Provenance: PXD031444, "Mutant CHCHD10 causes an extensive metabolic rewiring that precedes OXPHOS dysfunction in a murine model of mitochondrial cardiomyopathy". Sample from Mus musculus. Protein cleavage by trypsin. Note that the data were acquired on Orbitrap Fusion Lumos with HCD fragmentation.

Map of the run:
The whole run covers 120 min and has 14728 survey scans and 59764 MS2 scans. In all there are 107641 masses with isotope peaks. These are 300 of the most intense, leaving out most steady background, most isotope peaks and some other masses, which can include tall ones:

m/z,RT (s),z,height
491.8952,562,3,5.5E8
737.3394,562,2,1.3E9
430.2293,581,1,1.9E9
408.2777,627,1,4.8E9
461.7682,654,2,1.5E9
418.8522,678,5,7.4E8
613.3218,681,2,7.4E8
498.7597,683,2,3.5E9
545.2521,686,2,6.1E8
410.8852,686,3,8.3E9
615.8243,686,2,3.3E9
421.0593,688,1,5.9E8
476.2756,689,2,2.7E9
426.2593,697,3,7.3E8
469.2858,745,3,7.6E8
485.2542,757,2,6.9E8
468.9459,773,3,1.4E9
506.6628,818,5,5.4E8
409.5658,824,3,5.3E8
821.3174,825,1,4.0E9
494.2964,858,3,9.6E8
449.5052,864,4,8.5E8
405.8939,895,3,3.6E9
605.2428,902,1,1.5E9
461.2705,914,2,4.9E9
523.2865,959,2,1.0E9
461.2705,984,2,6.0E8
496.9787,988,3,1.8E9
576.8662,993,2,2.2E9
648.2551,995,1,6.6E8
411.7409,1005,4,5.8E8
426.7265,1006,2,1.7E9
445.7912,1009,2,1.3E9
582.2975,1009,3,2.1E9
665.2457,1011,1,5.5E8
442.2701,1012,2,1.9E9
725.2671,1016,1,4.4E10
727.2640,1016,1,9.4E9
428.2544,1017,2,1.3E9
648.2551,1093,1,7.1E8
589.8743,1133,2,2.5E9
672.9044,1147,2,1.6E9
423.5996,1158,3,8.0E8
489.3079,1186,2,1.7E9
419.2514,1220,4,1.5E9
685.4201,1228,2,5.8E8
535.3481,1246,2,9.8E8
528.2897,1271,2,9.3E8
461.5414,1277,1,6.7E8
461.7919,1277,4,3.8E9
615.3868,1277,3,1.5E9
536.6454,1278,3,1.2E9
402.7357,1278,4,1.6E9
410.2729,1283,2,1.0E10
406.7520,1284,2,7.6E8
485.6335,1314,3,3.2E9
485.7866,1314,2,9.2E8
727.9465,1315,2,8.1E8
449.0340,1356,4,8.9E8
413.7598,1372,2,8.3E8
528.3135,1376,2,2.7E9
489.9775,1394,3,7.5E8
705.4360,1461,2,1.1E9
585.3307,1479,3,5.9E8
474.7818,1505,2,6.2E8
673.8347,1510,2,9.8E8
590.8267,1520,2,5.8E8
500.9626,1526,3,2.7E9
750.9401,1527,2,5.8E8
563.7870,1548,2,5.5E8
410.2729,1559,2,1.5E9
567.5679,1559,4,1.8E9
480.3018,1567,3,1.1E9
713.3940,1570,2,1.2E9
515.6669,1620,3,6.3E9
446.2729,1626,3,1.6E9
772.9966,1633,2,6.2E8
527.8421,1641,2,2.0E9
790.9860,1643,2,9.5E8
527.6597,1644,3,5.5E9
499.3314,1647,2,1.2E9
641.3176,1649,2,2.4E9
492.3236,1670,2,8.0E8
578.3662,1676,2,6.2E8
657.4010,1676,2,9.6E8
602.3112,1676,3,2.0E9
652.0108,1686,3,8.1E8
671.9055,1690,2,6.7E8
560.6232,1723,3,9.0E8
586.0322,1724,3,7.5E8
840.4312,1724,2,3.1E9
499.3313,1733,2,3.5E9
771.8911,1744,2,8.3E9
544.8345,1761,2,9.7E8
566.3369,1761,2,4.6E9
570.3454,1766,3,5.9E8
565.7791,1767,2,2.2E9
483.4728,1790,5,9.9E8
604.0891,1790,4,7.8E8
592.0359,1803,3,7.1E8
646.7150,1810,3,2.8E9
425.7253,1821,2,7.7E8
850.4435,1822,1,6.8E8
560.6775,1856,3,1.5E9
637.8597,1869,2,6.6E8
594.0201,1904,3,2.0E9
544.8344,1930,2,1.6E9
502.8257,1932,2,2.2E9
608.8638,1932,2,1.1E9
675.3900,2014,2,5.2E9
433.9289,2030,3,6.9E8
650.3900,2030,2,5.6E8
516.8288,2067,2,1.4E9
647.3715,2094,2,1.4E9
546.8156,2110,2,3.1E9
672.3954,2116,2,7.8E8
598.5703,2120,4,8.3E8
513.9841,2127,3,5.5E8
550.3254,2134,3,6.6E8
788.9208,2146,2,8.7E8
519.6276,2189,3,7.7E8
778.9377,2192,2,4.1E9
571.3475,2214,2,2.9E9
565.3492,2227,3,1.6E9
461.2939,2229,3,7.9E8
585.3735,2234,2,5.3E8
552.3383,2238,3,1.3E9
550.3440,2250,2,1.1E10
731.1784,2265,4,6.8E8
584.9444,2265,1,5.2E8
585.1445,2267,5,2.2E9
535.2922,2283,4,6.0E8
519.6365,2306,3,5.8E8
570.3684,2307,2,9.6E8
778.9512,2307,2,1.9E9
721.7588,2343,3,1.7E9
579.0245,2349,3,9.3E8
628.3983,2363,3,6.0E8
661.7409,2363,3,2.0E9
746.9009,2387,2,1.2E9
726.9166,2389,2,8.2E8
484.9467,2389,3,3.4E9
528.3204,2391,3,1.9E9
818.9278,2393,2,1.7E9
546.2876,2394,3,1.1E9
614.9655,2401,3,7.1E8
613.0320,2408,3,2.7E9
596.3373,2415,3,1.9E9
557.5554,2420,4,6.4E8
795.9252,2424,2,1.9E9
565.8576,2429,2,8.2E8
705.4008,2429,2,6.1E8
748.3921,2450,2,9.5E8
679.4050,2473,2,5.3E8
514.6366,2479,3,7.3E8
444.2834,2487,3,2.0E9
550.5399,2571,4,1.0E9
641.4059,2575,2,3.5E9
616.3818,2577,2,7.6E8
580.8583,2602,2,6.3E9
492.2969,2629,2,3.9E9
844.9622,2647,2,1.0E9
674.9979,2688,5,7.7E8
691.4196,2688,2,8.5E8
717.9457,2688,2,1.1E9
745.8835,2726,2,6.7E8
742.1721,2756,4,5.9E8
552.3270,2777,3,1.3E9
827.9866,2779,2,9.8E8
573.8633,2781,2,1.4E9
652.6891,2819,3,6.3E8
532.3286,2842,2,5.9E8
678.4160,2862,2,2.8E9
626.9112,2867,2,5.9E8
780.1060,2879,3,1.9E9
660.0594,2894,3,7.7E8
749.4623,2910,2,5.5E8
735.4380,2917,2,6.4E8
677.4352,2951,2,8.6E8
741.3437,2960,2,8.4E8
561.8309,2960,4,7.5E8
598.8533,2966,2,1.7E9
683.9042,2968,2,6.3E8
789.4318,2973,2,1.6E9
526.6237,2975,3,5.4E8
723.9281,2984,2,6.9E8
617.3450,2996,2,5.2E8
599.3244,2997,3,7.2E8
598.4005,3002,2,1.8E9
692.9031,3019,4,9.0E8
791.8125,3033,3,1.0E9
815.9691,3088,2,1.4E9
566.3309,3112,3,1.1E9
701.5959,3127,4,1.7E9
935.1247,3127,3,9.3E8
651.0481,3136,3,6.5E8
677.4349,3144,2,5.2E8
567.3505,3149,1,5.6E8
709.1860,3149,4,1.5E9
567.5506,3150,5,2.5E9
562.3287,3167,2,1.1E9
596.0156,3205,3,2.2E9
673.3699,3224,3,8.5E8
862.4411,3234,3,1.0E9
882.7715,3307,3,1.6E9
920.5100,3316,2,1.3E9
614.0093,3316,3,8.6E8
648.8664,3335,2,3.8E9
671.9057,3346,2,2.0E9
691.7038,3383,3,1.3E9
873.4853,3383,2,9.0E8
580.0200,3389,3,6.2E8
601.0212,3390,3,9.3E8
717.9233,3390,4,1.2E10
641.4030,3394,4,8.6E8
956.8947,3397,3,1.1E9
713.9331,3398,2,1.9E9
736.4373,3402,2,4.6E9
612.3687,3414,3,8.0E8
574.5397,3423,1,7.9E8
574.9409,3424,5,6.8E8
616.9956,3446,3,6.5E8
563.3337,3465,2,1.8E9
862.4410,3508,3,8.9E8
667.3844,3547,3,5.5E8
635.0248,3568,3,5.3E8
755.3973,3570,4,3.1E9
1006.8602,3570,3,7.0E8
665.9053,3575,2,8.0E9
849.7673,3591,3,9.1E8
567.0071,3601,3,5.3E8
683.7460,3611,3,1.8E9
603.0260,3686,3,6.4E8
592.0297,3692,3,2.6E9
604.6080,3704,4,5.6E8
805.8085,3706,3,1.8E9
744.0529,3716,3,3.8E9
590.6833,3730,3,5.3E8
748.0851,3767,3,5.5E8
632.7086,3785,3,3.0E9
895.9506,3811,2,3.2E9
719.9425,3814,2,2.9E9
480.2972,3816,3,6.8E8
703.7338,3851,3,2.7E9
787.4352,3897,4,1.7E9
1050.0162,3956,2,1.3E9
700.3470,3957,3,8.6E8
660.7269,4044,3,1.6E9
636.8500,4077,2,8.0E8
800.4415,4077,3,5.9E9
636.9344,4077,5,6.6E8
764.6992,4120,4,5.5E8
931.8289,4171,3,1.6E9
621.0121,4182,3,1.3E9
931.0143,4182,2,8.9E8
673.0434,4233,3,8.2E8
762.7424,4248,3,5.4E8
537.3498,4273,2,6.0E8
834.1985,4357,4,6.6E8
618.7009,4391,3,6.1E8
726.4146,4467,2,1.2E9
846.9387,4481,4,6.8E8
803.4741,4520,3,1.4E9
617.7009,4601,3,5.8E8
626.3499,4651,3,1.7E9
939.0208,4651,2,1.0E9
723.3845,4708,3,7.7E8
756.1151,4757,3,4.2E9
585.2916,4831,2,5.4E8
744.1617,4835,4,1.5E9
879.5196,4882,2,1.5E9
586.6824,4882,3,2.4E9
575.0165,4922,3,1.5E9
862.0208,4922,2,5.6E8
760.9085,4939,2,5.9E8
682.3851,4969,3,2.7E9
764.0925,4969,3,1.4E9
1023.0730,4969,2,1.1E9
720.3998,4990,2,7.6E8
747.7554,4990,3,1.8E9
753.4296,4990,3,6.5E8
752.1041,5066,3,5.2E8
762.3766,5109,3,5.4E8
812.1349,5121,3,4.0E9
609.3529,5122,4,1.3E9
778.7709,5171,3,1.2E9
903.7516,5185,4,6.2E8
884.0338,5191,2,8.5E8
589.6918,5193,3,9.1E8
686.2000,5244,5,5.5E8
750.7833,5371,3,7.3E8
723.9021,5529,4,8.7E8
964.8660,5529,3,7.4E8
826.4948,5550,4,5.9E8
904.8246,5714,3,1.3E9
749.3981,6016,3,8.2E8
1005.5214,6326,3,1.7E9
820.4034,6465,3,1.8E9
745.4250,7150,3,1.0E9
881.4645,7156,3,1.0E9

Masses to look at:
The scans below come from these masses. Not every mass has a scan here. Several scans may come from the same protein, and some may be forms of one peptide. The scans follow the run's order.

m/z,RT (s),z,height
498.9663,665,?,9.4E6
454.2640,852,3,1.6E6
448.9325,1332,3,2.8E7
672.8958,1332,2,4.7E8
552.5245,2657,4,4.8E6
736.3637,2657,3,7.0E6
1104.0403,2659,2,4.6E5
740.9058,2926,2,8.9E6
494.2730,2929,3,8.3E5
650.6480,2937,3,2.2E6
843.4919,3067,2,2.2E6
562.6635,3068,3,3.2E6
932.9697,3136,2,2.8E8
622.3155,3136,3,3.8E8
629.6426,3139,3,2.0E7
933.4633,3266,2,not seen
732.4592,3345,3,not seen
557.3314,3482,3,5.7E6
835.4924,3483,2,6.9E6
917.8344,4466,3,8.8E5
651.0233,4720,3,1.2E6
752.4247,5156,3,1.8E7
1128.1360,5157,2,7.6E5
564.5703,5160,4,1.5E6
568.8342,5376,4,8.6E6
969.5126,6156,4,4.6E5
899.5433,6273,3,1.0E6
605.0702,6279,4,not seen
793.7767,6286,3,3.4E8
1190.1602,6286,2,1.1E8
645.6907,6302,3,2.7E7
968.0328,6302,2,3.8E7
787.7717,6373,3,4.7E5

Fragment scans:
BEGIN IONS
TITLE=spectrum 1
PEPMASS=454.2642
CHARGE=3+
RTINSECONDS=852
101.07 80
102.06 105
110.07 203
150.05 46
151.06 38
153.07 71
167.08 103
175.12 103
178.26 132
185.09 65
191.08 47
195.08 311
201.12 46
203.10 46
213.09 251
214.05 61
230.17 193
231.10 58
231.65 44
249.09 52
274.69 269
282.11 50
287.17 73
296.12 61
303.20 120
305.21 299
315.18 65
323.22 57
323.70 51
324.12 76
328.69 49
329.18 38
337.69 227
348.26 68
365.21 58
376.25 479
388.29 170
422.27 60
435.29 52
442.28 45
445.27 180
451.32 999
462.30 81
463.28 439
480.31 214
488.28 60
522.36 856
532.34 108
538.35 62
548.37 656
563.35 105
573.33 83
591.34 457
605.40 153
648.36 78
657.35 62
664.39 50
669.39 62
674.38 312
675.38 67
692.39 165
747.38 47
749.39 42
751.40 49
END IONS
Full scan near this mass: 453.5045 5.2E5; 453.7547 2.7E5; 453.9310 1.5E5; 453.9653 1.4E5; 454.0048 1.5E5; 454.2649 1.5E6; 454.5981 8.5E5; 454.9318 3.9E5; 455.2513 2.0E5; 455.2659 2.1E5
Peak assignments: y1 (451.32); y2 (522.36); y3 (669.39); y6+++ (329.18); b1 (376.25); b2 (463.28); b3 (591.34); b4 (692.39); y3-CH4SO (605.40); b2-H2O (445.27); b3-H2O (573.33); b4-H2O (674.38); a1 (348.26); a2 (435.29); a3 (563.35); a4 (664.39); internal TM[Oxidation] (249.09); Imm-Q (101.07); tag ion (305.21)
Shortlist: {"[TMTpro]-ASQTM[Oxidation]AK[TMTpro]": "99%"}

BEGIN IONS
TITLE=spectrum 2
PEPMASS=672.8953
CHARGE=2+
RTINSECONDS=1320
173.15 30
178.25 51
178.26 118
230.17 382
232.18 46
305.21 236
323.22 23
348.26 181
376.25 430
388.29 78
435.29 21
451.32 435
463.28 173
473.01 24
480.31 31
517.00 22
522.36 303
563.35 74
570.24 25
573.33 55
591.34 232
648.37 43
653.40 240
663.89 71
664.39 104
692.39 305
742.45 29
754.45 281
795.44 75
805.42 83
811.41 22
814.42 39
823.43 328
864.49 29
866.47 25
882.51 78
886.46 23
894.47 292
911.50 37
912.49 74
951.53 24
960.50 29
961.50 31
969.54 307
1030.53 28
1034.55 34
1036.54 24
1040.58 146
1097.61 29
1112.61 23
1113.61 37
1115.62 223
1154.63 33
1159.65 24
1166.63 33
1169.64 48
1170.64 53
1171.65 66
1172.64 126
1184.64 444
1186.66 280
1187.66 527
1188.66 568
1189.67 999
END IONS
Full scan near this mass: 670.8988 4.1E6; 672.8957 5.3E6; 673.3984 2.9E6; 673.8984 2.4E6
Against scan 1, this peptide measures about 15.99 Da lighter. Shared peaks include that scan's b1, b2, b3, b4, y1 and y2. Shifted by that mass: that scan's y3 to 653.40.
Peak assignments: y1 (451.32); y2 (522.36); y3 (653.40); y4 (754.45); y5 (882.51); y6 (969.54); b1 (376.25); b2 (463.28); b3 (591.34); b4 (692.39); b5 (823.43); b6 (894.47); y5-H2O (864.49); y6-H2O (951.53); b3-H2O (573.33); b5-H2O (805.42); a1 (348.26); a2 (435.29); a3 (563.35); a4 (664.39); a5 (795.44); prec-H2O++ (663.89); tag ion (305.21)
Shortlist: {"[TMTpro]-ASQTMAK[TMTpro]": "99%"}

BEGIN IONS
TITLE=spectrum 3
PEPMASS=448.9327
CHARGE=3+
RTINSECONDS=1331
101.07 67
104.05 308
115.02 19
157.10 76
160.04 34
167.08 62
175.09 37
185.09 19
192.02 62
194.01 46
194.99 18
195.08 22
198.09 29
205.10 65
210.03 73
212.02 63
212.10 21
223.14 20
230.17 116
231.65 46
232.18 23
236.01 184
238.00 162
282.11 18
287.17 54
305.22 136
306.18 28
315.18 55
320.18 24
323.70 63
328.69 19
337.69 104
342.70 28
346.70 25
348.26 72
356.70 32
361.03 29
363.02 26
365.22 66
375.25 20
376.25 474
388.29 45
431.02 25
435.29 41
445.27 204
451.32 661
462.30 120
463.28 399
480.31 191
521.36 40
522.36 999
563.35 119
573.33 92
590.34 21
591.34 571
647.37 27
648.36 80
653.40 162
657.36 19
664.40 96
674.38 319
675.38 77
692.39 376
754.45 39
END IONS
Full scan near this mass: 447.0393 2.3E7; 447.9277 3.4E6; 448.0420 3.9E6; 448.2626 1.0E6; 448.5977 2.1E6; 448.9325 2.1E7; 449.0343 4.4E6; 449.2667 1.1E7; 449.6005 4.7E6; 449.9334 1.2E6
The same neutral mass as scan 2, at another charge and at about the same time. Shared peaks include scan 2's b1, b2, b3, b4, y1, y2, y3 and y4.
Peak assignments: y1 (451.32); y2 (522.36); y3 (653.40); y4 (754.45); b1 (376.25); b2 (463.28); b3 (591.34); b4 (692.39); b2-H2O (445.27); b3-H2O (573.33); b4-H2O (674.38); a1 (348.26); a2 (435.29); a3 (563.35); a4 (664.40); Imm-Q (101.07); Imm-M (104.05); tag ion (305.22)
Shortlist: {"[TMTpro]-ASQTMAK[TMTpro]": "99%"}

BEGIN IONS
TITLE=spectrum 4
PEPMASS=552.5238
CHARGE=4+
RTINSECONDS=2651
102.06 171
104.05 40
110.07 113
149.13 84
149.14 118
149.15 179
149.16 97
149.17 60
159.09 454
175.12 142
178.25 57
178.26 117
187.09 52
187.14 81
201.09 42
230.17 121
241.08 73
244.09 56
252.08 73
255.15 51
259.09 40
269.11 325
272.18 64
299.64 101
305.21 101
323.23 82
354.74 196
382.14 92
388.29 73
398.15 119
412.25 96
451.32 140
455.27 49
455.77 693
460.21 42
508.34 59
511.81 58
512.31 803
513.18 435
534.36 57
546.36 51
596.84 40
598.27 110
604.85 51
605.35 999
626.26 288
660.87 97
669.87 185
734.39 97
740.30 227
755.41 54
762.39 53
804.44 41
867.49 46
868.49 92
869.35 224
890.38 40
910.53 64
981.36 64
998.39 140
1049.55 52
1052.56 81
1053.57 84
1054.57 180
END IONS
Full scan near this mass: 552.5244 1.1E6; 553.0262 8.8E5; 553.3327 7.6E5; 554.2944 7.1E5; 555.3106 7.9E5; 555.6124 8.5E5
Peak assignments: y1 (175.12); y3++ (354.74); y4++ (412.25); y5 (910.53); y5++ (455.77); y6++ (512.31); y7++ (605.35); y8++ (669.87); y9++ (734.39); b2 (269.11); b3 (398.15); b4 (513.18); b5 (626.26); b6 (740.30); b7 (869.35); b8 (998.39); y7-NH3++ (596.84); y8-H2O++ (660.87); b8-NH3 (981.36); a5 (598.27); internal EE-H2O (241.08); internal NE (244.09); internal EE (259.09); internal HED (382.14); internal K[TMTpro]T (534.36); Imm-E (102.06); Imm-M (104.05); Imm-H (110.07); Imm-W (159.09); tag ion (305.21)
Shortlist: {"MHEDINEEWISDK[TMTpro]TR": "99%"}

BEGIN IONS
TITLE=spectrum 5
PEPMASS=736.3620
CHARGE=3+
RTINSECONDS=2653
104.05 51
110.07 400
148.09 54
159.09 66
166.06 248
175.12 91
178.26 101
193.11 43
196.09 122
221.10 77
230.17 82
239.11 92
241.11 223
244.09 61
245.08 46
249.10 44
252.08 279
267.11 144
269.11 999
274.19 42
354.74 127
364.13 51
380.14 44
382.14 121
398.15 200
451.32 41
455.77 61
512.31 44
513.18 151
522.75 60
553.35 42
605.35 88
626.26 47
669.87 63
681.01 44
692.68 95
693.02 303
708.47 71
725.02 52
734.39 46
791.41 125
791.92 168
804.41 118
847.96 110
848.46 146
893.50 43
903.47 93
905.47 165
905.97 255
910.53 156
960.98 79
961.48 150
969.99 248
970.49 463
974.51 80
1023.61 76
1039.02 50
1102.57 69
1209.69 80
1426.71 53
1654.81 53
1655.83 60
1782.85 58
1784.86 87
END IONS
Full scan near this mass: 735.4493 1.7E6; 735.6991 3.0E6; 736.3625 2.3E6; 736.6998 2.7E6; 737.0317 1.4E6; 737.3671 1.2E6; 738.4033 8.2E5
Same neutral mass as scan 4, at another charge and at about the same time. Shared peaks include scan 4's y1, y3++, y5, y5++, y6++, y7++, y8++ and y9++.
Peak assignments: y1 (175.12); y3 (708.47); y3++ (354.74); y5 (910.53); y5++ (455.77); y6 (1023.61); y6++ (512.31); y7 (1209.69); y7++ (605.35); y8++ (669.87); y9++ (734.39); y10++ (791.41); y11++ (847.96); y12++ (905.47); y13++ (969.99); y14+++ (692.68); b2 (269.11); b3 (398.15); b4 (513.18); b5 (626.26); y5-NH3 (893.50); y13-NH3++ (961.48); b3-H2O (380.14); a2 (241.11); internal HE-CO (239.11); internal NE (244.09); internal ED (245.08); internal HE-H2O (249.10); internal HE (267.11); internal HED-H2O (364.13); internal HED (382.14); Imm-M (104.05); Imm-H (110.07); Imm-W (159.09); y10++ iso1 (791.92); y11++ iso1 (848.46); y12++ iso1 (905.97); y13++ iso1 (970.49)
Shortlist: {"MHEDINEEWISDK[TMTpro]TR": "99%"}

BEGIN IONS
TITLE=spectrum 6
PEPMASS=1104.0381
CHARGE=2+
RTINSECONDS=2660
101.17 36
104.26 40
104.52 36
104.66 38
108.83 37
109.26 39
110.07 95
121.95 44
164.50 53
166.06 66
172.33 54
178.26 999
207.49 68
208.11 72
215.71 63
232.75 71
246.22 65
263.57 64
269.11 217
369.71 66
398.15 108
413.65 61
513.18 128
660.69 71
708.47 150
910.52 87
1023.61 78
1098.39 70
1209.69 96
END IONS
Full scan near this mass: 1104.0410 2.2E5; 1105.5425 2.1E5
Same neutral mass as scan 5, at another charge and at about the same time. The peaks in common include scan 5's b2, b3, b4, y3, y5, y6 and y7.
Peak assignments: y3 (708.47); y5 (910.52); y6 (1023.61); y7 (1209.69); b2 (269.11); b3 (398.15); b4 (513.18); Imm-H (110.07)
Shortlist: {"MHEDINEEWISDK[TMTpro]TR": "99%"}

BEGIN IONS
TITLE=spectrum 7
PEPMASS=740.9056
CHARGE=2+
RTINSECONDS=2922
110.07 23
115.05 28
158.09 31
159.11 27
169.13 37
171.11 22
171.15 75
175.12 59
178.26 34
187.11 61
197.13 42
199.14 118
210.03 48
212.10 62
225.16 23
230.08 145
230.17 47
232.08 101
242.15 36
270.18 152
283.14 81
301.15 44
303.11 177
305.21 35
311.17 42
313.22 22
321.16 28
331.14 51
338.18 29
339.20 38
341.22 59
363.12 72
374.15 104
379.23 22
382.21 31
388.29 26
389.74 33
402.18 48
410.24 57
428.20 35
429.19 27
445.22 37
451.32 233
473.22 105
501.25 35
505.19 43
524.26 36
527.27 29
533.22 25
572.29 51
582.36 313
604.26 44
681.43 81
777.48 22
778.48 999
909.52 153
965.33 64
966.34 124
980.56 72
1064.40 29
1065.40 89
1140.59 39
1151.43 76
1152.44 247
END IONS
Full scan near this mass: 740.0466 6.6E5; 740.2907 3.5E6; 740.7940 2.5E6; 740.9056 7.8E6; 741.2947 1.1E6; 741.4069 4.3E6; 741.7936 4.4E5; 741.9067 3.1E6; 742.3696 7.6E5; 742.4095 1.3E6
Peak assignments: y1 (451.32); y2 (582.36); y3 (681.43); y4 (778.48); y5 (909.52); y6 (980.56); y7 (1140.59); b2 (199.14); b3 (270.18); b4 (341.22); b5 (501.25); b6 (572.29); a2 (171.15); a4 (313.22); internal PV-CO (169.13); internal VA (171.11); internal PV (197.13); internal AC[Carbamidomethyl] (232.08); internal VAA (242.15); internal AAC[Carbamidomethyl] (303.11); internal C[Carbamidomethyl]AM (363.12); internal AAC[Carbamidomethyl]A (374.15); internal VAAC[Carbamidomethyl] (402.18); tag ion (305.21)
Shortlist: {"VVAAC[Carbamidomethyl]AMPVMK[TMTpro]": "99%"}

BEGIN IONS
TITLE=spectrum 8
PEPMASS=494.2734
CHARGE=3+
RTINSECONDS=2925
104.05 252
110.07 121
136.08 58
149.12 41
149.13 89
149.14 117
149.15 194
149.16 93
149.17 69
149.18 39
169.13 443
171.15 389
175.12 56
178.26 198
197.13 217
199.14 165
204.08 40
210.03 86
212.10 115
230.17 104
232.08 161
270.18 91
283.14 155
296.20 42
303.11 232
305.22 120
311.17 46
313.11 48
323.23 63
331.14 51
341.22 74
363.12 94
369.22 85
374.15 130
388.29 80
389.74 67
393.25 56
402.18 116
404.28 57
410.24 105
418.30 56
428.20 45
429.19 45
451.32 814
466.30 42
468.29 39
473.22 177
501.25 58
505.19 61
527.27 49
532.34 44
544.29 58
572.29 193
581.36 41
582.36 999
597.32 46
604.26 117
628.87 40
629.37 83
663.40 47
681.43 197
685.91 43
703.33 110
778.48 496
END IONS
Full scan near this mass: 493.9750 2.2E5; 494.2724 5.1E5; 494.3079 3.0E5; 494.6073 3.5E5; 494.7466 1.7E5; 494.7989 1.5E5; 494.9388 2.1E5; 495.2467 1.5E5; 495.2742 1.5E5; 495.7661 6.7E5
Same neutral mass as scan 7, in a different charge state and at about the same time. Recurring here: scan 7's b3, b4, b5, b6, y1, y2, y3 and y4.
Peak assignments: y1 (451.32); y2 (582.36); y3 (681.43); y4 (778.48); y4++ (389.74); b2 (199.14); b3 (270.18); b4 (341.22); b5 (501.25); b6 (572.29); b7 (703.33); a2 (171.15); a6 (544.29); internal PV-CO (169.13); internal PV (197.13); internal AC[Carbamidomethyl]-CO (204.08); internal AC[Carbamidomethyl] (232.08); internal AAC[Carbamidomethyl] (303.11); internal C[Carbamidomethyl]AM (363.12); internal AAC[Carbamidomethyl]A (374.15); internal VAAC[Carbamidomethyl] (402.18); Imm-M (104.05); tag ion (305.22)
Shortlist: {"VVAAC[Carbamidomethyl]AMPVMK[TMTpro]": "99%"}

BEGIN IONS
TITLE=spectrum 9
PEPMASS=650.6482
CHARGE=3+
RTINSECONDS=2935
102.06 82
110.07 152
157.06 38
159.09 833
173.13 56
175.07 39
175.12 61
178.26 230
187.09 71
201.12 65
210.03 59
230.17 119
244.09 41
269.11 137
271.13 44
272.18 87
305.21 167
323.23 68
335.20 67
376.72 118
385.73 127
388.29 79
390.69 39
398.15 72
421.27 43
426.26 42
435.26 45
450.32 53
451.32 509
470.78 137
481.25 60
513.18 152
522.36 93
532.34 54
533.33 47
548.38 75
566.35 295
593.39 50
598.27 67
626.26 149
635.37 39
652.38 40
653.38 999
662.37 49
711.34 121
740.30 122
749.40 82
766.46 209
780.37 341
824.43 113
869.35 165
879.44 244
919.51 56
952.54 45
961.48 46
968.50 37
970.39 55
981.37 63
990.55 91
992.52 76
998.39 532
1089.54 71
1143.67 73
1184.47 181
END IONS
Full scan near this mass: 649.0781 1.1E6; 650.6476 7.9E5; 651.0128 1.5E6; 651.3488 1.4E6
Relative to scan 6, the neutral mass is about 257.14 Da lighter. Shared peaks include that scan's b2, b3 and b4. Shifted by that mass: scan 6's y3 to 451.32 (y1 here), y5 to 653.38 (y3 here), y6 to 766.46 (y4 here), y7 to 952.54 (y5 here).
Peak assignments: y1 (451.32); y2 (566.35); y3 (653.38); y4 (766.46); y5 (952.54); b2 (269.11); b3 (398.15); b4 (513.18); b5 (626.26); b6 (740.30); b7 (869.35); b8 (998.39); b9 (1184.47); y3-H2O (635.37); b8-NH3 (981.37); a5 (598.27); a8 (970.39); internal IS-CO (173.13); internal IS (201.12); internal NE (244.09); Imm-E (102.06); Imm-H (110.07); Imm-W (159.09); tag ion (305.21)
Shortlist: {"MHEDINEEWISDK[TMTpro]": "99%"}

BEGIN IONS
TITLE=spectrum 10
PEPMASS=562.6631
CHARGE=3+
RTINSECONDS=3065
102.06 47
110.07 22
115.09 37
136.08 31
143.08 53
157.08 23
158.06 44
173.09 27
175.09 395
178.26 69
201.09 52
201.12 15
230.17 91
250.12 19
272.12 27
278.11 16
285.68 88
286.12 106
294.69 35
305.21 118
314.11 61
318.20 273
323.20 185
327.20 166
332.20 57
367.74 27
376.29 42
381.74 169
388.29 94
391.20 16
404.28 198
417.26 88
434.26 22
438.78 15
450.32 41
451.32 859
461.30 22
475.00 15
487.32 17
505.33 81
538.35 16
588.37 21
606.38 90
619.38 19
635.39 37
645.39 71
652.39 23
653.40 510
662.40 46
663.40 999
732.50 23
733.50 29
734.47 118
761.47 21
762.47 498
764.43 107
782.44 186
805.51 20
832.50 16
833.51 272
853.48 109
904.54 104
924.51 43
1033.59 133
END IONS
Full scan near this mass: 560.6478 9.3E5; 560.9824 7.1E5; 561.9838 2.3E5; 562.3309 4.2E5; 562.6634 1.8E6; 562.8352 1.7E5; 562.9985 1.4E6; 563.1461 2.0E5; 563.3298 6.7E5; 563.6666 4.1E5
Peak assignments: y1 (451.32); y2 (653.40); y2++ (327.20); y3 (782.44); y4 (853.48); y5 (924.51); b1 (404.28); b2 (505.33); b3 (606.38); b4 (663.40); b5 (762.47); b6 (833.51); b7 (904.54); b8 (1033.59); y2-H2O (635.39); y3-H2O (764.43); b2-H2O (487.32); b3-H2O (588.37); b4-H2O (645.39); a1 (376.29); a5 (734.47); a6 (805.51); internal AA-CO (115.09); internal AA (143.08); internal AE-CO (173.09); internal AE (201.09); internal AAE (272.12); Imm-E (102.06); tag ion (305.21)
Shortlist: {"[TMTpro]-VTTGVAAEW[Oxidation]K[TMTpro]": "90%"}

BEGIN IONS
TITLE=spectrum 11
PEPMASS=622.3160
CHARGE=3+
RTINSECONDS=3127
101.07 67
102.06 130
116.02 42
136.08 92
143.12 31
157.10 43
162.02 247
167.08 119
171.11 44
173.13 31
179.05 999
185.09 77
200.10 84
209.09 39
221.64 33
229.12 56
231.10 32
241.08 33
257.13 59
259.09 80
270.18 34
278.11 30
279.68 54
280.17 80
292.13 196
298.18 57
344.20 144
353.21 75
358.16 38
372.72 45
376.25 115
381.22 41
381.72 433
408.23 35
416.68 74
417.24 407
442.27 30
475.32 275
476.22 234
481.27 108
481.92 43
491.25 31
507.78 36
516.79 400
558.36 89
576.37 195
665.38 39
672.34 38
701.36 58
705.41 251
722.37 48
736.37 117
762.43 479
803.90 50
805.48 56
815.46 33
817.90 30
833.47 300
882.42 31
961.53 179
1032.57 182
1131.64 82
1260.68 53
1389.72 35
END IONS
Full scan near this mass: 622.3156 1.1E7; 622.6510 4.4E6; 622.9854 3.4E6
Peak assignments: y1 (179.05); y2 (292.13); y4 (476.22); b1 (376.25); b2 (475.32); b3 (576.37); b4 (705.41); b5 (762.43); b6 (833.47); b7 (961.53); b8 (1032.57); b9 (1131.64); b10 (1260.68); b11 (1389.72); b3-H2O (558.36); b6-H2O (815.46); a6 (805.48); internal AV-CO (143.12); internal PS-CO (157.10); internal PS-H2O (167.08); internal AV (171.11); internal PS (185.09); internal AQ (200.10); internal VE (229.12); internal TE (231.10); internal EE-H2O (241.08); internal GAQ (257.13); internal EE (259.09); internal PSI-H2O (280.17); internal PSI (298.18); internal VEE (358.16); Imm-Q (101.07); Imm-E (102.06)
Shortlist: {"[TMTpro]-AVTEGAQAVEEPSIC[Carbamidomethyl]": "99%"}

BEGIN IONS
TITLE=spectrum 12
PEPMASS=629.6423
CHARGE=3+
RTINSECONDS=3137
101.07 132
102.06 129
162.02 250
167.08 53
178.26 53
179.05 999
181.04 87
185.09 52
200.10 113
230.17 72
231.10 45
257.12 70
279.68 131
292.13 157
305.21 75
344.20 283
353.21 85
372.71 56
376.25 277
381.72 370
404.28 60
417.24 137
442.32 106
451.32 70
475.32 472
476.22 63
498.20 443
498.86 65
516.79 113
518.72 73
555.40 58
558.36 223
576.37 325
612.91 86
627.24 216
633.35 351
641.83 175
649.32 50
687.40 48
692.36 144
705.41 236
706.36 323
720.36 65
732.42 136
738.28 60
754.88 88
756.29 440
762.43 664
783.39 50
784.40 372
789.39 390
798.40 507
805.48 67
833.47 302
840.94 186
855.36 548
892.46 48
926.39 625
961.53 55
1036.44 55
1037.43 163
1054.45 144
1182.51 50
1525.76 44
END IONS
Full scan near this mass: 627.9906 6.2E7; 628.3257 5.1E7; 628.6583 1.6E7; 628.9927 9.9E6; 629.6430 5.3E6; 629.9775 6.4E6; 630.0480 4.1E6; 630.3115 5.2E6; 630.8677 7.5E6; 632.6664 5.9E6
Relative to scan 11, this peptide measures about 21.98 Da heavier. The peaks in common include scan 11's b3, b4, b5, b6, b7, y1, y2 and y4.
Peak assignments: y1 (179.05); y2 (292.13); y4 (476.22); y6 (756.29); y7 (855.36); y8 (926.39); y9 (1054.45); y11 (1182.51); b1 (376.25); b2 (475.32); b3 (576.37); b4 (705.41); b5 (762.43); b6 (833.47); b7 (961.53); y6-H2O (738.28); y9-H2O (1036.44); y9-NH3 (1037.43); b3-H2O (558.36); b4-H2O (687.40); a6 (805.48); internal PS-H2O (167.08); internal PS (185.09); internal AQ (200.10); internal TE (231.10); internal GAQ (257.12); Imm-Q (101.07); Imm-E (102.06); tag ion (305.21)
Shortlist: {"[TMTpro]-AVTEGAQAVEEPSIC[Carbamidomethyl] plus a sodium ion in place of a proton (+21.982 Da), site not determined": "90%"}

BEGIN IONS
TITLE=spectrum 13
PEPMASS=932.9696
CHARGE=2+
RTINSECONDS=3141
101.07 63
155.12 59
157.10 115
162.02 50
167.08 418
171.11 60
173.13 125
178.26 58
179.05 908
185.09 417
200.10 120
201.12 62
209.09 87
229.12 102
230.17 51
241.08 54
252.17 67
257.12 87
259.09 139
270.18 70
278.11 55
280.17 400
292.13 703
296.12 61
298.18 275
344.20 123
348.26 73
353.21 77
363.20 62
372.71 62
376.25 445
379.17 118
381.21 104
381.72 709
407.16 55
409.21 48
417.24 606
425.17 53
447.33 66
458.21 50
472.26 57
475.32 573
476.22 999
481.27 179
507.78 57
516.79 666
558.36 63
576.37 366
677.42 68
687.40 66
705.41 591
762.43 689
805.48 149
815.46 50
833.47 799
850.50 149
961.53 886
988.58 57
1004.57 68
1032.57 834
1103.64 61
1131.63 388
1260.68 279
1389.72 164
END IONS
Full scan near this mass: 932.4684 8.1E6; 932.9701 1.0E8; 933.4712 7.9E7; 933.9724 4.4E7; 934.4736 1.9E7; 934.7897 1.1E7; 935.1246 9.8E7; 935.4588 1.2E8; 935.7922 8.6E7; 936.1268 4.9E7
Same neutral mass as scan 11, at another charge and at about the same time. Recurring here: scan 11's b7, b8, b9, b10, b11, y1, y2 and y4.
Peak assignments: y1 (179.05); y2 (292.13); y3 (379.17); y4 (476.22); b1 (376.25); b2 (475.32); b3 (576.37); b4 (705.41); b5 (762.43); b6 (833.47); b7 (961.53); b8 (1032.57); b9 (1131.63); b10 (1260.68); b11 (1389.72); y4-H2O (458.21); b3-H2O (558.36); b4-H2O (687.40); b6-H2O (815.46); a1 (348.26); a2 (447.33); a4 (677.42); a6 (805.48); a8 (1004.57); a9 (1103.64); internal PS-CO (157.10); internal PS-H2O (167.08); internal AV (171.11); internal VT-CO (173.13); internal PS (185.09); internal AQ (200.10); internal VT (201.12); internal VE (229.12); internal EE-H2O (241.08); internal GAQ (257.12); internal EE (259.09); internal PSI-H2O (280.17); internal PSI (298.18); Imm-Q (101.07)
Shortlist: {"[TMTpro]-AVTEGAQAVEEPSIC[Carbamidomethyl]": "99%"}

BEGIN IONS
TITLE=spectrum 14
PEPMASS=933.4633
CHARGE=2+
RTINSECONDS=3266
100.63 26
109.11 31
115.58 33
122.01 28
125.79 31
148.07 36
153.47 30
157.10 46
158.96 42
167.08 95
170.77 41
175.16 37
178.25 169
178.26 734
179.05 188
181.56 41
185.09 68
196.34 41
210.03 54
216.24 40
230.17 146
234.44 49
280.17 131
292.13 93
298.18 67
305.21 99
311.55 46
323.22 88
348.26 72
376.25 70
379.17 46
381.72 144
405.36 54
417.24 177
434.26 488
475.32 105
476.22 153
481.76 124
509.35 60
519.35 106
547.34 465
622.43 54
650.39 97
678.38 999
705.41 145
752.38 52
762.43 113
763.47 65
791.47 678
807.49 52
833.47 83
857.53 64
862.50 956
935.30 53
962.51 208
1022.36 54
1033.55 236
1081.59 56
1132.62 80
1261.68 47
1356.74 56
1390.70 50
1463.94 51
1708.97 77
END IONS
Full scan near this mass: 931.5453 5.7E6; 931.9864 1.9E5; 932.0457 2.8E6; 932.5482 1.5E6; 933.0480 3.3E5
Relative to scan 11, the neutral mass is about 0.99 Da heavier. Recurring here: that scan's b1, b2, b4, b5, b6, y1, y2 and y4. Moved by the same mass: that scan's b7 to 962.51, b8 to 1033.55, b9 to 1132.62, b11 to 1390.70.
Peak assignments: y1 (179.05); y2 (292.13); y3 (379.17); y4 (476.22); b1 (376.25); b2 (475.32); b4 (705.41); b5 (762.43); b6 (833.47); b7 (962.51); b8 (1033.55); b9 (1132.62); b11 (1390.70); a1 (348.26); tag ion (305.21)
Shortlist: {"[TMTpro]-AVTEGAQ[Deamidated]AVEEPSIC[Carbamidomethyl]": "99%"}

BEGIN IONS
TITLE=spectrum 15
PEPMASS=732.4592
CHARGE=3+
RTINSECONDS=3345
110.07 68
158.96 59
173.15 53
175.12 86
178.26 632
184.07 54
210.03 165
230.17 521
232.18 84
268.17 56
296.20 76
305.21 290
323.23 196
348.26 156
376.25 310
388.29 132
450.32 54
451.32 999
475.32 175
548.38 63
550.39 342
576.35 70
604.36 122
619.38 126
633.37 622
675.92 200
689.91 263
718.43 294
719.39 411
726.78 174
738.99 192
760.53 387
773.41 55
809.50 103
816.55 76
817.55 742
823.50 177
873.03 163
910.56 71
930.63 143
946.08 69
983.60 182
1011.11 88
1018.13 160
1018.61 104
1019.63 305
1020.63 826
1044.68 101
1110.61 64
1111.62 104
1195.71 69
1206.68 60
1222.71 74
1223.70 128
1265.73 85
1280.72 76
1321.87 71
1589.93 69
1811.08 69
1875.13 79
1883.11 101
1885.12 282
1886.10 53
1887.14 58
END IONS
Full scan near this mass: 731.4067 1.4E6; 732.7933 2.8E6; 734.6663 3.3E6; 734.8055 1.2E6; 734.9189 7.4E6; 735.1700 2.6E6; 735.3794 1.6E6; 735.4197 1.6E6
Peak assignments: y1 (451.32); y2 (550.39); y4 (760.53); y5 (817.55); y6 (930.63); y7 (1044.68); y8++ (738.99); y11++ (910.56); b1 (376.25); b2 (475.32); b3 (604.36); b4 (719.39); b5++ (576.35); b6 (1265.73); b6++ (633.37); b7++ (689.91); b8++ (718.43); b10++ (823.50); b11++ (873.03); a1 (348.26); prec-NH3+++ (726.78); internal IGP (268.17); tag ion (305.21)
Shortlist: {"[TMTpro]-AVEDK[TMTpro]NIGPLVK[TMTpro]": "99%"}

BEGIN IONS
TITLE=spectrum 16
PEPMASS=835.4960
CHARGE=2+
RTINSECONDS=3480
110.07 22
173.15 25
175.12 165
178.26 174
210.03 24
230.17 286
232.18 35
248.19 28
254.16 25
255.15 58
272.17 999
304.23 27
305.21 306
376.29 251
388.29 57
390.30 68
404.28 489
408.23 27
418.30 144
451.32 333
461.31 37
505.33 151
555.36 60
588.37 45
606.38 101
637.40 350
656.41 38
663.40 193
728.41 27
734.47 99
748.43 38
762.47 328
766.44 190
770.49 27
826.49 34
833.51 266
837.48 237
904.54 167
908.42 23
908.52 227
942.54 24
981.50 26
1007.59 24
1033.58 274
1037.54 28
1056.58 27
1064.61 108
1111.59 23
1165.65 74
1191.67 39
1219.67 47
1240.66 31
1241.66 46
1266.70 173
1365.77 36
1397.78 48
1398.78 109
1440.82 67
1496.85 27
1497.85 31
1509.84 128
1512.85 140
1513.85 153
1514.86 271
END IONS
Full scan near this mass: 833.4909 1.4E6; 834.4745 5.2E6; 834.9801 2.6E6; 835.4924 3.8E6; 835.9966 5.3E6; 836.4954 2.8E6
Relative to scan 10, the neutral mass is about 15.99 Da lighter. Recurring here: scan 10's b2, b3, b4, b5, b6, b7, b8 and y1. Moved by the same mass: that scan's y2 to 637.40, y3 to 766.44, y4 to 837.48, y5 to 908.52.
Peak assignments: y1 (451.32); y2 (637.40); y3 (766.44); y4 (837.48); y5 (908.52); y6 (1007.59); y7 (1064.61); y8 (1165.65); y9 (1266.70); b1 (404.28); b2 (505.33); b3 (606.38); b4 (663.40); b5 (762.47); b6 (833.51); b7 (904.54); b8 (1033.58); b9 (1219.67); y3-H2O (748.43); b3-H2O (588.37); a1 (376.29); a5 (734.47); a9 (1191.67); prec-H2O++ (826.49); tag ion (305.21)
Shortlist: {"[TMTpro]-VTTGVAAEWK[TMTpro]": "99%"}

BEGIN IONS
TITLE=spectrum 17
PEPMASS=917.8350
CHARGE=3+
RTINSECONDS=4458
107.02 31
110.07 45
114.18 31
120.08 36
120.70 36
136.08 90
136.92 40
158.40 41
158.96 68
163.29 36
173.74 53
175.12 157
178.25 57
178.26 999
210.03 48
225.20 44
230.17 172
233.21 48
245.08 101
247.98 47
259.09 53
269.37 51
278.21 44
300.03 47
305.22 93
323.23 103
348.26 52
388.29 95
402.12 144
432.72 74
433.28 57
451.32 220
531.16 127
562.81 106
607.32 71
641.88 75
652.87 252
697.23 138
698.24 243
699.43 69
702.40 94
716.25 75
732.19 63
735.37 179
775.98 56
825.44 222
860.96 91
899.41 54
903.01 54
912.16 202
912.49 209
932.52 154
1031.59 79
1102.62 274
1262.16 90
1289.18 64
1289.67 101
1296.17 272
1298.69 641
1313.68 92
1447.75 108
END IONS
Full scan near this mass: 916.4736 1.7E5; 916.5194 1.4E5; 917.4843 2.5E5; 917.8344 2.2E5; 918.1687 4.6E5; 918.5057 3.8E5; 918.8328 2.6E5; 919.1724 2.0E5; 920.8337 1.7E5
Peak assignments: y1 (175.12); y9 (932.52); y10 (1031.59); y11 (1102.62); y14 (1447.75); b6++ (652.87); b7++ (702.40); b9++ (825.44); b10++ (860.96); b19++ (1289.18); prec-NH3+++ (912.16); tag ion (305.22)
Shortlist: {"[TMTpro]-K[TMTpro]TESIDVMDAVGSNIVVSTR, carrying a sodium ion in place of a proton (+21.982 Da) at an undetermined site": "40%"}

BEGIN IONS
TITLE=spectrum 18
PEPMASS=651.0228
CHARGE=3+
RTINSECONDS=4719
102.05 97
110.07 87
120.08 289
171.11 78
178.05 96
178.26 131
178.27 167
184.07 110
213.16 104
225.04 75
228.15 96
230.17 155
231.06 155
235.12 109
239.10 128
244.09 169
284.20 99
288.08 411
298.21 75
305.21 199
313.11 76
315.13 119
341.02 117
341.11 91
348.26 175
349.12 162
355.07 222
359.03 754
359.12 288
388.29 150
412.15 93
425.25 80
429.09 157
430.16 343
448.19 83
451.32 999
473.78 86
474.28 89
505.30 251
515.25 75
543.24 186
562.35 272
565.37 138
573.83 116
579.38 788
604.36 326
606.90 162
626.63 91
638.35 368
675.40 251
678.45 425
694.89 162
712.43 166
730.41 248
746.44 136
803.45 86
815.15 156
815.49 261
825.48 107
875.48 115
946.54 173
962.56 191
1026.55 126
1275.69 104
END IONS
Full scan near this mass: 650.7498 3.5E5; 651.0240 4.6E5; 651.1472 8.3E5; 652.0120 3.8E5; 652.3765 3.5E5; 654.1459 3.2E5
Peak assignments: y1 (451.32); y2 (579.38); y3 (678.45); y4 (825.48); y6 (1026.55); b2 (231.06); b3 (288.08); b4 (359.12); b5 (430.16); b6 (543.24); y2-NH3 (562.35); y6-CH4SO (962.56); b4-H2O (341.11); b5-H2O (412.15); a6 (515.25); internal DGA (244.09); internal LVA (284.20); internal AIL (298.21); internal DGAA (315.13); internal SNM[Oxidation] (349.12); internal VSNM[Oxidation] (448.19); tag ion (305.21)
Shortlist: {"DDGAAILVAVSNM[Oxidation]VQK[TMTpro]": "99%"}

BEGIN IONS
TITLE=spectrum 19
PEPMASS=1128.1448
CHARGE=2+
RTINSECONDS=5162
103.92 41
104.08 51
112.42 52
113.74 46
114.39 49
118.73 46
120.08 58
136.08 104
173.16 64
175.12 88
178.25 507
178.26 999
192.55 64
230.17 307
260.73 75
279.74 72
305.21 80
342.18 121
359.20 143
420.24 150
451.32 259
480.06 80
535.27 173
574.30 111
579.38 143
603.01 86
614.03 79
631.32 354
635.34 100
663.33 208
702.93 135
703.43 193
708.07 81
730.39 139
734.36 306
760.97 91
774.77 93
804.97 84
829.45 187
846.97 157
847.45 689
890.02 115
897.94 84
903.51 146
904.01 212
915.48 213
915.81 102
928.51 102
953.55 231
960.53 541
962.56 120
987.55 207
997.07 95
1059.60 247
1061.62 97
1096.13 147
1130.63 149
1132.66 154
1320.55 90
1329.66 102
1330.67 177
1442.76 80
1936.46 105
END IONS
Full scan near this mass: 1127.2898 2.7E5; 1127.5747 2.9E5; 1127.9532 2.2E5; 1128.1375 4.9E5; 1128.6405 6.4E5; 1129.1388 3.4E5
Compared with scan 18, this peptide measures about 304.23 Da heavier. Shared peaks include that scan's y1 and y2. Moved by the same mass: that scan's b6 to 847.45.
Peak assignments: y1 (451.32); y2 (579.38); b1 (420.24); b2 (535.27); b4 (663.33); b5 (734.36); b6 (847.45); b7 (960.53); b8 (1059.60); b9 (1130.63); y6-CH4SO (962.56); y8-CH4SO (1132.66); a4 (635.34); prec-CH4SO++ (1096.13); tag ion (305.21)
Shortlist: {"[TMTpro]-DDGAAILVAVSNM[Oxidation]VQK[TMTpro]": "90%"}
Apparently also in the isolation window: [TMTpro]-RLGK[TMTpro]PEDC[Carbamidomethyl]AGIVSFLC[Carbamidomethyl]SEDASYINGETVVVGGGTPSR [z=4] - y1 (175.12); y3 (359.20); y6 (574.30); y7 (631.32); y8 (730.39); y9 (829.45); y15 (1442.76)

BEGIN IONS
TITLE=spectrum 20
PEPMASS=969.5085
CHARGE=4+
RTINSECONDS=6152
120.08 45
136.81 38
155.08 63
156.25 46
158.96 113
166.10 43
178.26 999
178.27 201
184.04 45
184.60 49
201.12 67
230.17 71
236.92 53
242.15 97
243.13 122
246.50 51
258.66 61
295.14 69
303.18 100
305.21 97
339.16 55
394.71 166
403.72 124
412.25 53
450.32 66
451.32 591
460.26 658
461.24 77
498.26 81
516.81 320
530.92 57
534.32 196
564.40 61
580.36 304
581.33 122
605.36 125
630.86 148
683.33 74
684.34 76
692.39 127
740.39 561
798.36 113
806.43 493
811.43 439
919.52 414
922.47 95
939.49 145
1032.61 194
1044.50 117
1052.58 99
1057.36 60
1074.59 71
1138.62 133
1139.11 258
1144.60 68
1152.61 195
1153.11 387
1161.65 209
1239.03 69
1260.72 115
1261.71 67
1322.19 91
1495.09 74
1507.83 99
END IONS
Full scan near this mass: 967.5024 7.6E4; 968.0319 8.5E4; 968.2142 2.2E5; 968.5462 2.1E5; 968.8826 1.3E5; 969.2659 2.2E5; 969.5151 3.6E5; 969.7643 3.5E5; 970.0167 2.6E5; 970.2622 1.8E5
Peak assignments: y1 (451.32); y2 (580.36); y3 (740.39); y4 (811.43); y5 (939.49); y6 (1052.58); b3 (534.32); b4 (605.36); b5 (692.39); b6 (806.43); b7 (919.52); b8 (1032.61); b9 (1161.65); b10 (1260.72); y5-NH3 (922.47); y5-H2O++ (461.24); internal PG (155.08); internal TV (201.12); internal LQ (242.15); internal IE (243.13); internal VLQA (412.25); Imm-F (120.08); tag ion (305.21)
Shortlist: {"[TMTpro]-GTAASNLIEVFVDGQSVM[Oxidation]VEPGTTVLQAC[Carbamidomethyl]EK[TMTpro]": "55%", "[TMTpro]-GTAASNLIEVFVDGQSVMVEP[Oxidation]GTTVLQAC[Carbamidomethyl]EK[TMTpro]": "40%"}
The site of the modification is ambiguous.

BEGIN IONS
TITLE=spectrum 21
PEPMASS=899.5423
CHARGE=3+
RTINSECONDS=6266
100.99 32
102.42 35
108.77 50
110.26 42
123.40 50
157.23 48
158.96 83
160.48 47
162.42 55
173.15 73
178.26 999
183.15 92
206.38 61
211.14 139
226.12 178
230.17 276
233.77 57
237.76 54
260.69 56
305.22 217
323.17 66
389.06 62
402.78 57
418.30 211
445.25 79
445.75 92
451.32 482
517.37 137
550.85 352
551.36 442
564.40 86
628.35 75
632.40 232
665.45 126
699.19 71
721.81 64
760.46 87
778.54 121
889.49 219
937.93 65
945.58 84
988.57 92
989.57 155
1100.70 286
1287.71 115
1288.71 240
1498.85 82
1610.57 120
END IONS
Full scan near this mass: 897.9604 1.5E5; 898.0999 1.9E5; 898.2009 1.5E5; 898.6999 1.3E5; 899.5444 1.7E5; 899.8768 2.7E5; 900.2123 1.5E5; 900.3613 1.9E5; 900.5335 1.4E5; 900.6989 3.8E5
Peak assignments: y1 (451.32); y2 (564.40); y3 (665.45); y4 (778.54); y7 (1100.70); y7++ (550.85); b1 (418.30); b2 (517.37); b3 (632.40); b4 (760.46); b5 (889.49); b6 (988.57); b9 (1287.71); internal PPQ (323.17); tag ion (305.22); y7++ iso1 (551.36)
Shortlist: {"[TMTpro]-LVN[Deamidated]QEVLADPLVPPQLTIK[TMTpro]": "98%"}

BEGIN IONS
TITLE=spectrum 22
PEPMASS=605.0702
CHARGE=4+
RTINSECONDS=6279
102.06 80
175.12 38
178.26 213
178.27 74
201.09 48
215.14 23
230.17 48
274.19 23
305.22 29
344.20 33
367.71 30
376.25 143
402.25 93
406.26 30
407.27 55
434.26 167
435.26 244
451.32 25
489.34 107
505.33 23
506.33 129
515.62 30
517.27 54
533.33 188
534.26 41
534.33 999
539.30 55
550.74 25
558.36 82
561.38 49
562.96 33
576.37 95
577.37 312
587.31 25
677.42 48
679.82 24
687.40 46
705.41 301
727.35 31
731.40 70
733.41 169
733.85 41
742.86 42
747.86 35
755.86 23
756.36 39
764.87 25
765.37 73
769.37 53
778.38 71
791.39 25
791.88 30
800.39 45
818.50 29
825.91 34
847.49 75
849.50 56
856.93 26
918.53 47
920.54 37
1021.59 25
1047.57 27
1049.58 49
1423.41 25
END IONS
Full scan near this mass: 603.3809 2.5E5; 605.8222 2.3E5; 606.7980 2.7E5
Peak assignments: y1 (175.12); y2 (274.19); y3 (402.25); y4 (517.27); y6 (731.40); y11++ (679.82); y13++ (764.87); y14++ (800.39); y15++ (856.93); b1 (376.25); b2 (489.34); b3 (576.37); b4 (705.41); b5 (818.50); y12-H2O++ (727.35); y13-H2O++ (755.86); y13-NH3++ (756.36); y14-H2O++ (791.39); y14-NH3++ (791.88); b3-H2O (558.36); b4-H2O (687.40); a4 (677.42); Imm-E (102.06); tag ion (305.22)
Shortlist: {"[TMTpro]-ALSEIAGITLPYDTLDQVR + a calcium ion in place of two protons (+37.947 Da) (site open)": "90%"}

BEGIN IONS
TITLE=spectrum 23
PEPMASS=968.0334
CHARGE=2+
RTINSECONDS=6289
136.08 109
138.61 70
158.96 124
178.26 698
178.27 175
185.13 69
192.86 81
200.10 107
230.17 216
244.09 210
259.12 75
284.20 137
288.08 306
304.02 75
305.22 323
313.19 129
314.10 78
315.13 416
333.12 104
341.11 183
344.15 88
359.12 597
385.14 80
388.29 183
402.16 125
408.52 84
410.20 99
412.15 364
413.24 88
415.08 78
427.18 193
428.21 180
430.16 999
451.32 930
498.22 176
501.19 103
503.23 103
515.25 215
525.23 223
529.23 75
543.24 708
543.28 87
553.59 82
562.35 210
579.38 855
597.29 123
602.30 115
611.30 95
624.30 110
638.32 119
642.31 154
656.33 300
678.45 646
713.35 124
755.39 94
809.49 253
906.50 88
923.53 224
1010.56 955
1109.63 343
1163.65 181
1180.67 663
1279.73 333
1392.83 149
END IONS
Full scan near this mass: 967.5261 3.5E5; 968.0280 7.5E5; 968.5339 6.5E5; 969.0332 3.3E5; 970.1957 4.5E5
Against scan 18, the neutral mass is about 15.99 Da lighter. Shared peaks include that scan's b3, b4, b5, b6, y1, y2 and y3. Moved by the same mass: scan 18's y4 to 809.49, y6 to 1010.56.
Peak assignments: y1 (451.32); y2 (579.38); y3 (678.45); y4 (809.49); y5 (923.53); y6 (1010.56); y7 (1109.63); y8 (1180.67); y9 (1279.73); y10 (1392.83); b3 (288.08); b4 (359.12); b5 (430.16); b6 (543.24); b7 (656.33); b8 (755.39); y2-NH3 (562.35); y5-NH3 (906.50); y8-NH3 (1163.65); b4-H2O (341.11); b5-H2O (412.15); b6-H2O (525.23); b7-H2O (638.32); a5 (402.16); a6 (515.25); internal AI (185.13); internal GAA (200.10); internal DGA (244.09); internal LVA (284.20); internal GAAI (313.19); internal DGAA (315.13); internal SNM (333.12); tag ion (305.22)
Shortlist: {"DDGAAILVAVSNMVQK[TMTpro]": "99%"}

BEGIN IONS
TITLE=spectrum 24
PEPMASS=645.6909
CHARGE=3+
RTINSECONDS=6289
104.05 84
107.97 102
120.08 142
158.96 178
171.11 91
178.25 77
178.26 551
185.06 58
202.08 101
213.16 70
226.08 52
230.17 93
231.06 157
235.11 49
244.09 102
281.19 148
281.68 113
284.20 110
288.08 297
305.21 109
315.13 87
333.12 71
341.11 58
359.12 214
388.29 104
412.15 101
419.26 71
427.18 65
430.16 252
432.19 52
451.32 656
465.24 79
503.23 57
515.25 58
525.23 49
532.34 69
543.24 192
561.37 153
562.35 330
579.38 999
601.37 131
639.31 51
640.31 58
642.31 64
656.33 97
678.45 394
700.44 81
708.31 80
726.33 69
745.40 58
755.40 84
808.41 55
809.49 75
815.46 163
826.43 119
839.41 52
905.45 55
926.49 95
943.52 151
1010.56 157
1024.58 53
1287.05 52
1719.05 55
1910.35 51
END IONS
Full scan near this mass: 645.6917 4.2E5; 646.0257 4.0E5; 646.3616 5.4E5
The same neutral mass as scan 23, at another charge and at about the same time. Recurring here: that scan's b6, b7, b8, y1, y2, y3, y4 and y6.
Peak assignments: y1 (451.32); y2 (579.38); y3 (678.45); y4 (809.49); y6 (1010.56); b2 (231.06); b3 (288.08); b4 (359.12); b5 (430.16); b6 (543.24); b7 (656.33); b8 (755.40); b9 (826.43); y2-H2O (561.37); y2-NH3 (562.35); y2-NH3++ (281.68); b4-H2O (341.11); b5-H2O (412.15); b6-H2O (525.23); a6 (515.25); internal VA (171.11); internal SN (202.08); internal LV (213.16); internal DGA (244.09); internal LVA (284.20); internal DGAA (315.13); internal SNM (333.12); internal VSNM (432.19); Imm-M (104.05); tag ion (305.21)
Shortlist: {"DDGAAILVAVSNMVQK[TMTpro]": "99%"}

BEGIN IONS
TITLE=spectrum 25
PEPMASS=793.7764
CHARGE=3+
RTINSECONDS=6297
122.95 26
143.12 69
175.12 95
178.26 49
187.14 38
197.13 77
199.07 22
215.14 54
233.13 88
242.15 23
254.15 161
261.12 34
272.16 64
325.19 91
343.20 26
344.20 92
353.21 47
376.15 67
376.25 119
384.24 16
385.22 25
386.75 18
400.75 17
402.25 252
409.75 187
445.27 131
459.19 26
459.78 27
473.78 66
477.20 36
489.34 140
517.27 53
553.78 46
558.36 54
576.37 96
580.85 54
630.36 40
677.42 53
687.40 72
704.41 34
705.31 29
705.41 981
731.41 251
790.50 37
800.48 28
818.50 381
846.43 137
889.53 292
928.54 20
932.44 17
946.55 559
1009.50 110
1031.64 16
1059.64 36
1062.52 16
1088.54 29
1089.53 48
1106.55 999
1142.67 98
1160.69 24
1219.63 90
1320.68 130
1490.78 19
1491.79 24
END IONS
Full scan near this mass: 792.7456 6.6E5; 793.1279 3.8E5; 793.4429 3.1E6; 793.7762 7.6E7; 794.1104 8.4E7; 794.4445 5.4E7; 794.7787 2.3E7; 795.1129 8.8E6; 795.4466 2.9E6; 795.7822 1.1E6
Against scan 22, the neutral mass is about 37.94 Da lighter. Shared peaks include that scan's b2, b3, b4, b5, y1, y3, y4 and y6.
Peak assignments: y1 (175.12); y3 (402.25); y4 (517.27); y5 (630.36); y6 (731.41); y7 (846.43); y8 (1009.50); y9 (1106.55); y9++ (553.78); y10 (1219.63); y11 (1320.68); y13 (1490.78); b1 (376.25); b2 (489.34); b3 (576.37); b4 (705.41); b5 (818.50); b6 (889.53); b7 (946.55); b8 (1059.64); b9 (1160.69); y3-H2O (384.24); y3-NH3 (385.22); y9-H2O (1088.54); y9-NH3 (1089.53); b3-H2O (558.36); b4-H2O (687.40); b5-H2O (800.48); b7-H2O (928.54); b9-H2O (1142.67); a4 (677.42); a5 (790.50); a8 (1031.64); internal IT-CO (187.14); internal IT-H2O (197.13); internal IT (215.14); internal PY-CO (233.13); internal IAG (242.15); internal GIT-H2O (254.15); internal PY (261.12); internal GIT (272.16); internal AGIT (343.20); internal PYD (376.15); internal PYDT (477.20); internal PYDTLD (705.31); y13 iso1 (1491.79)
Shortlist: {"[TMTpro]-ALSEIAGITLPYDTLDQVR": "99%"}

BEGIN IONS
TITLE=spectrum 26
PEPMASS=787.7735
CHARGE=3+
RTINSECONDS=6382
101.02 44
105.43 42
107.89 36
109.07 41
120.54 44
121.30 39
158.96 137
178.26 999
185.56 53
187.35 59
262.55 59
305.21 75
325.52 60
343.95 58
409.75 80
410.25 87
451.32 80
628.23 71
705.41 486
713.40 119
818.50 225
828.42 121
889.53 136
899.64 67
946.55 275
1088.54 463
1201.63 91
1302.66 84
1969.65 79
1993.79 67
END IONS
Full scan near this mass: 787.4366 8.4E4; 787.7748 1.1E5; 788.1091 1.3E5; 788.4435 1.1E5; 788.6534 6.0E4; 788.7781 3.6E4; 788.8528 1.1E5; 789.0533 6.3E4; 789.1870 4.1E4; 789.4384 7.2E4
Compared with scan 25, the neutral mass is about 18.01 Da lighter. Recurring here: that scan's b4, b5, b6 and b7. Shifted by that mass: that scan's y6 to 713.40, y7 to 828.42, y9 to 1088.54, y10 to 1201.63, y11 to 1302.66.
Peak assignments: y6 (713.40); y7 (828.42); y9 (1088.54); y10 (1201.63); y11 (1302.66); b4 (705.41); b5 (818.50); b6 (889.53); b7 (946.55); tag ion (305.21)
Shortlist: {"[TMTpro]-ALSEIAGITLPYDTLD[Dehydrated]QVR": "50%", "[TMTpro]-ALSEIAGITLPYDT[Dehydrated]LDQVR": "30%"}
The site of the modification is ambiguous.

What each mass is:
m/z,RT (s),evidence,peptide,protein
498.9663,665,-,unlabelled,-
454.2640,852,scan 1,[TMTpro]-ASQTM[Oxidation]AK[TMTpro],Ndufs1
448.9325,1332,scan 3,[TMTpro]-ASQTMAK[TMTpro],Ndufs1
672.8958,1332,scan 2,[TMTpro]-ASQTMAK[TMTpro],Ndufs1
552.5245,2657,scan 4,MHEDINEEWISDK[TMTpro]TR,Ndufs1
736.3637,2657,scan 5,MHEDINEEWISDK[TMTpro]TR,Ndufs1
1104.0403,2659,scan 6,MHEDINEEWISDK[TMTpro]TR,Ndufs1
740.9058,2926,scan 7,VVAAC[Carbamidomethyl]AMPVMK[TMTpro],Ndufs1
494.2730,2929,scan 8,VVAAC[Carbamidomethyl]AMPVMK[TMTpro],Ndufs1
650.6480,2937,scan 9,MHEDINEEWISDK[TMTpro],Ndufs1
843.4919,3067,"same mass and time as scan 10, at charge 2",[TMTpro]-VTTGVAAEW[Oxidation]K[TMTpro],Ndufs1
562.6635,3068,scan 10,[TMTpro]-VTTGVAAEW[Oxidation]K[TMTpro],Ndufs1
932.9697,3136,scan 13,[TMTpro]-AVTEGAQAVEEPSIC[Carbamidomethyl],Ndufs1
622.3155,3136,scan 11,[TMTpro]-AVTEGAQAVEEPSIC[Carbamidomethyl],Ndufs1
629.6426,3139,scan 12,[TMTpro]-AVTEGAQAVEEPSIC[Carbamidomethyl] with a sodium ion in place of a proton (+21.982 Da); the site is not settled,Ndufs1
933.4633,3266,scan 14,[TMTpro]-AVTEGAQ[Deamidated]AVEEPSIC[Carbamidomethyl],Ndufs1
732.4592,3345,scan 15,[TMTpro]-AVEDK[TMTpro]NIGPLVK[TMTpro],Ndufs1
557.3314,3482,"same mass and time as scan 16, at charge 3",[TMTpro]-VTTGVAAEWK[TMTpro],Ndufs1
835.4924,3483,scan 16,[TMTpro]-VTTGVAAEWK[TMTpro],Ndufs1
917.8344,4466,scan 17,[TMTpro]-K[TMTpro]TESIDVMDAVGSNIVVSTR with a sodium ion in place of a proton (+21.982 Da) (unlocalised) (only a guess),"Ndufs1, if the peptide is right"
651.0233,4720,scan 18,DDGAAILVAVSNM[Oxidation]VQK[TMTpro],Ndufs1
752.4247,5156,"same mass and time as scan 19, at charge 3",[TMTpro]-DDGAAILVAVSNM[Oxidation]VQK[TMTpro],Ndufs1
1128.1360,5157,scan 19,[TMTpro]-DDGAAILVAVSNM[Oxidation]VQK[TMTpro],Ndufs1
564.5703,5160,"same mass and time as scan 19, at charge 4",[TMTpro]-DDGAAILVAVSNM[Oxidation]VQK[TMTpro],Ndufs1
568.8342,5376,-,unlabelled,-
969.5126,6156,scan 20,[TMTpro]-GTAASNLIEVFVDGQSVM[Oxidation]VEPGTTVLQAC[Carbamidomethyl]EK[TMTpro] (site uncertain),Ndufs1
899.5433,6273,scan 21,[TMTpro]-LVN[Deamidated]QEVLADPLVPPQLTIK[TMTpro],Ndufs1
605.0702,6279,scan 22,"[TMTpro]-ALSEIAGITLPYDTLDQVR, carrying a calcium ion in place of two protons (+37.947 Da) at an undetermined site",Ndufs1
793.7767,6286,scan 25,[TMTpro]-ALSEIAGITLPYDTLDQVR,Ndufs1
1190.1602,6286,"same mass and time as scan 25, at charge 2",[TMTpro]-ALSEIAGITLPYDTLDQVR,Ndufs1
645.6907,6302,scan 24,DDGAAILVAVSNMVQK[TMTpro],Ndufs1
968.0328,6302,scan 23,DDGAAILVAVSNMVQK[TMTpro],Ndufs1
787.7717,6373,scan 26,[TMTpro]-ALSEIAGITLPYDTLD[Dehydrated]QVR (site uncertain),Ndufs1

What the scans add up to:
- Scans 1, 2, 3, 4, 5, 6, 7, 8, 9, 10, 11, 12, 13, 14, 15, 16, 18, 19, 20, 21, 22, 23, 24, 25 and 26: 11 peptides of NADH-ubiquinone oxidoreductase 75 kDa subunit, mitochondrial (Ndufs1, Q91VD9). These scans cover residues 25-55, 88-98, 159-170, 277-291, 484-499, 502-511, 625-643, 674-692, 703-709 and 713-727 of its 727 residues. Scan 17 may belong here too.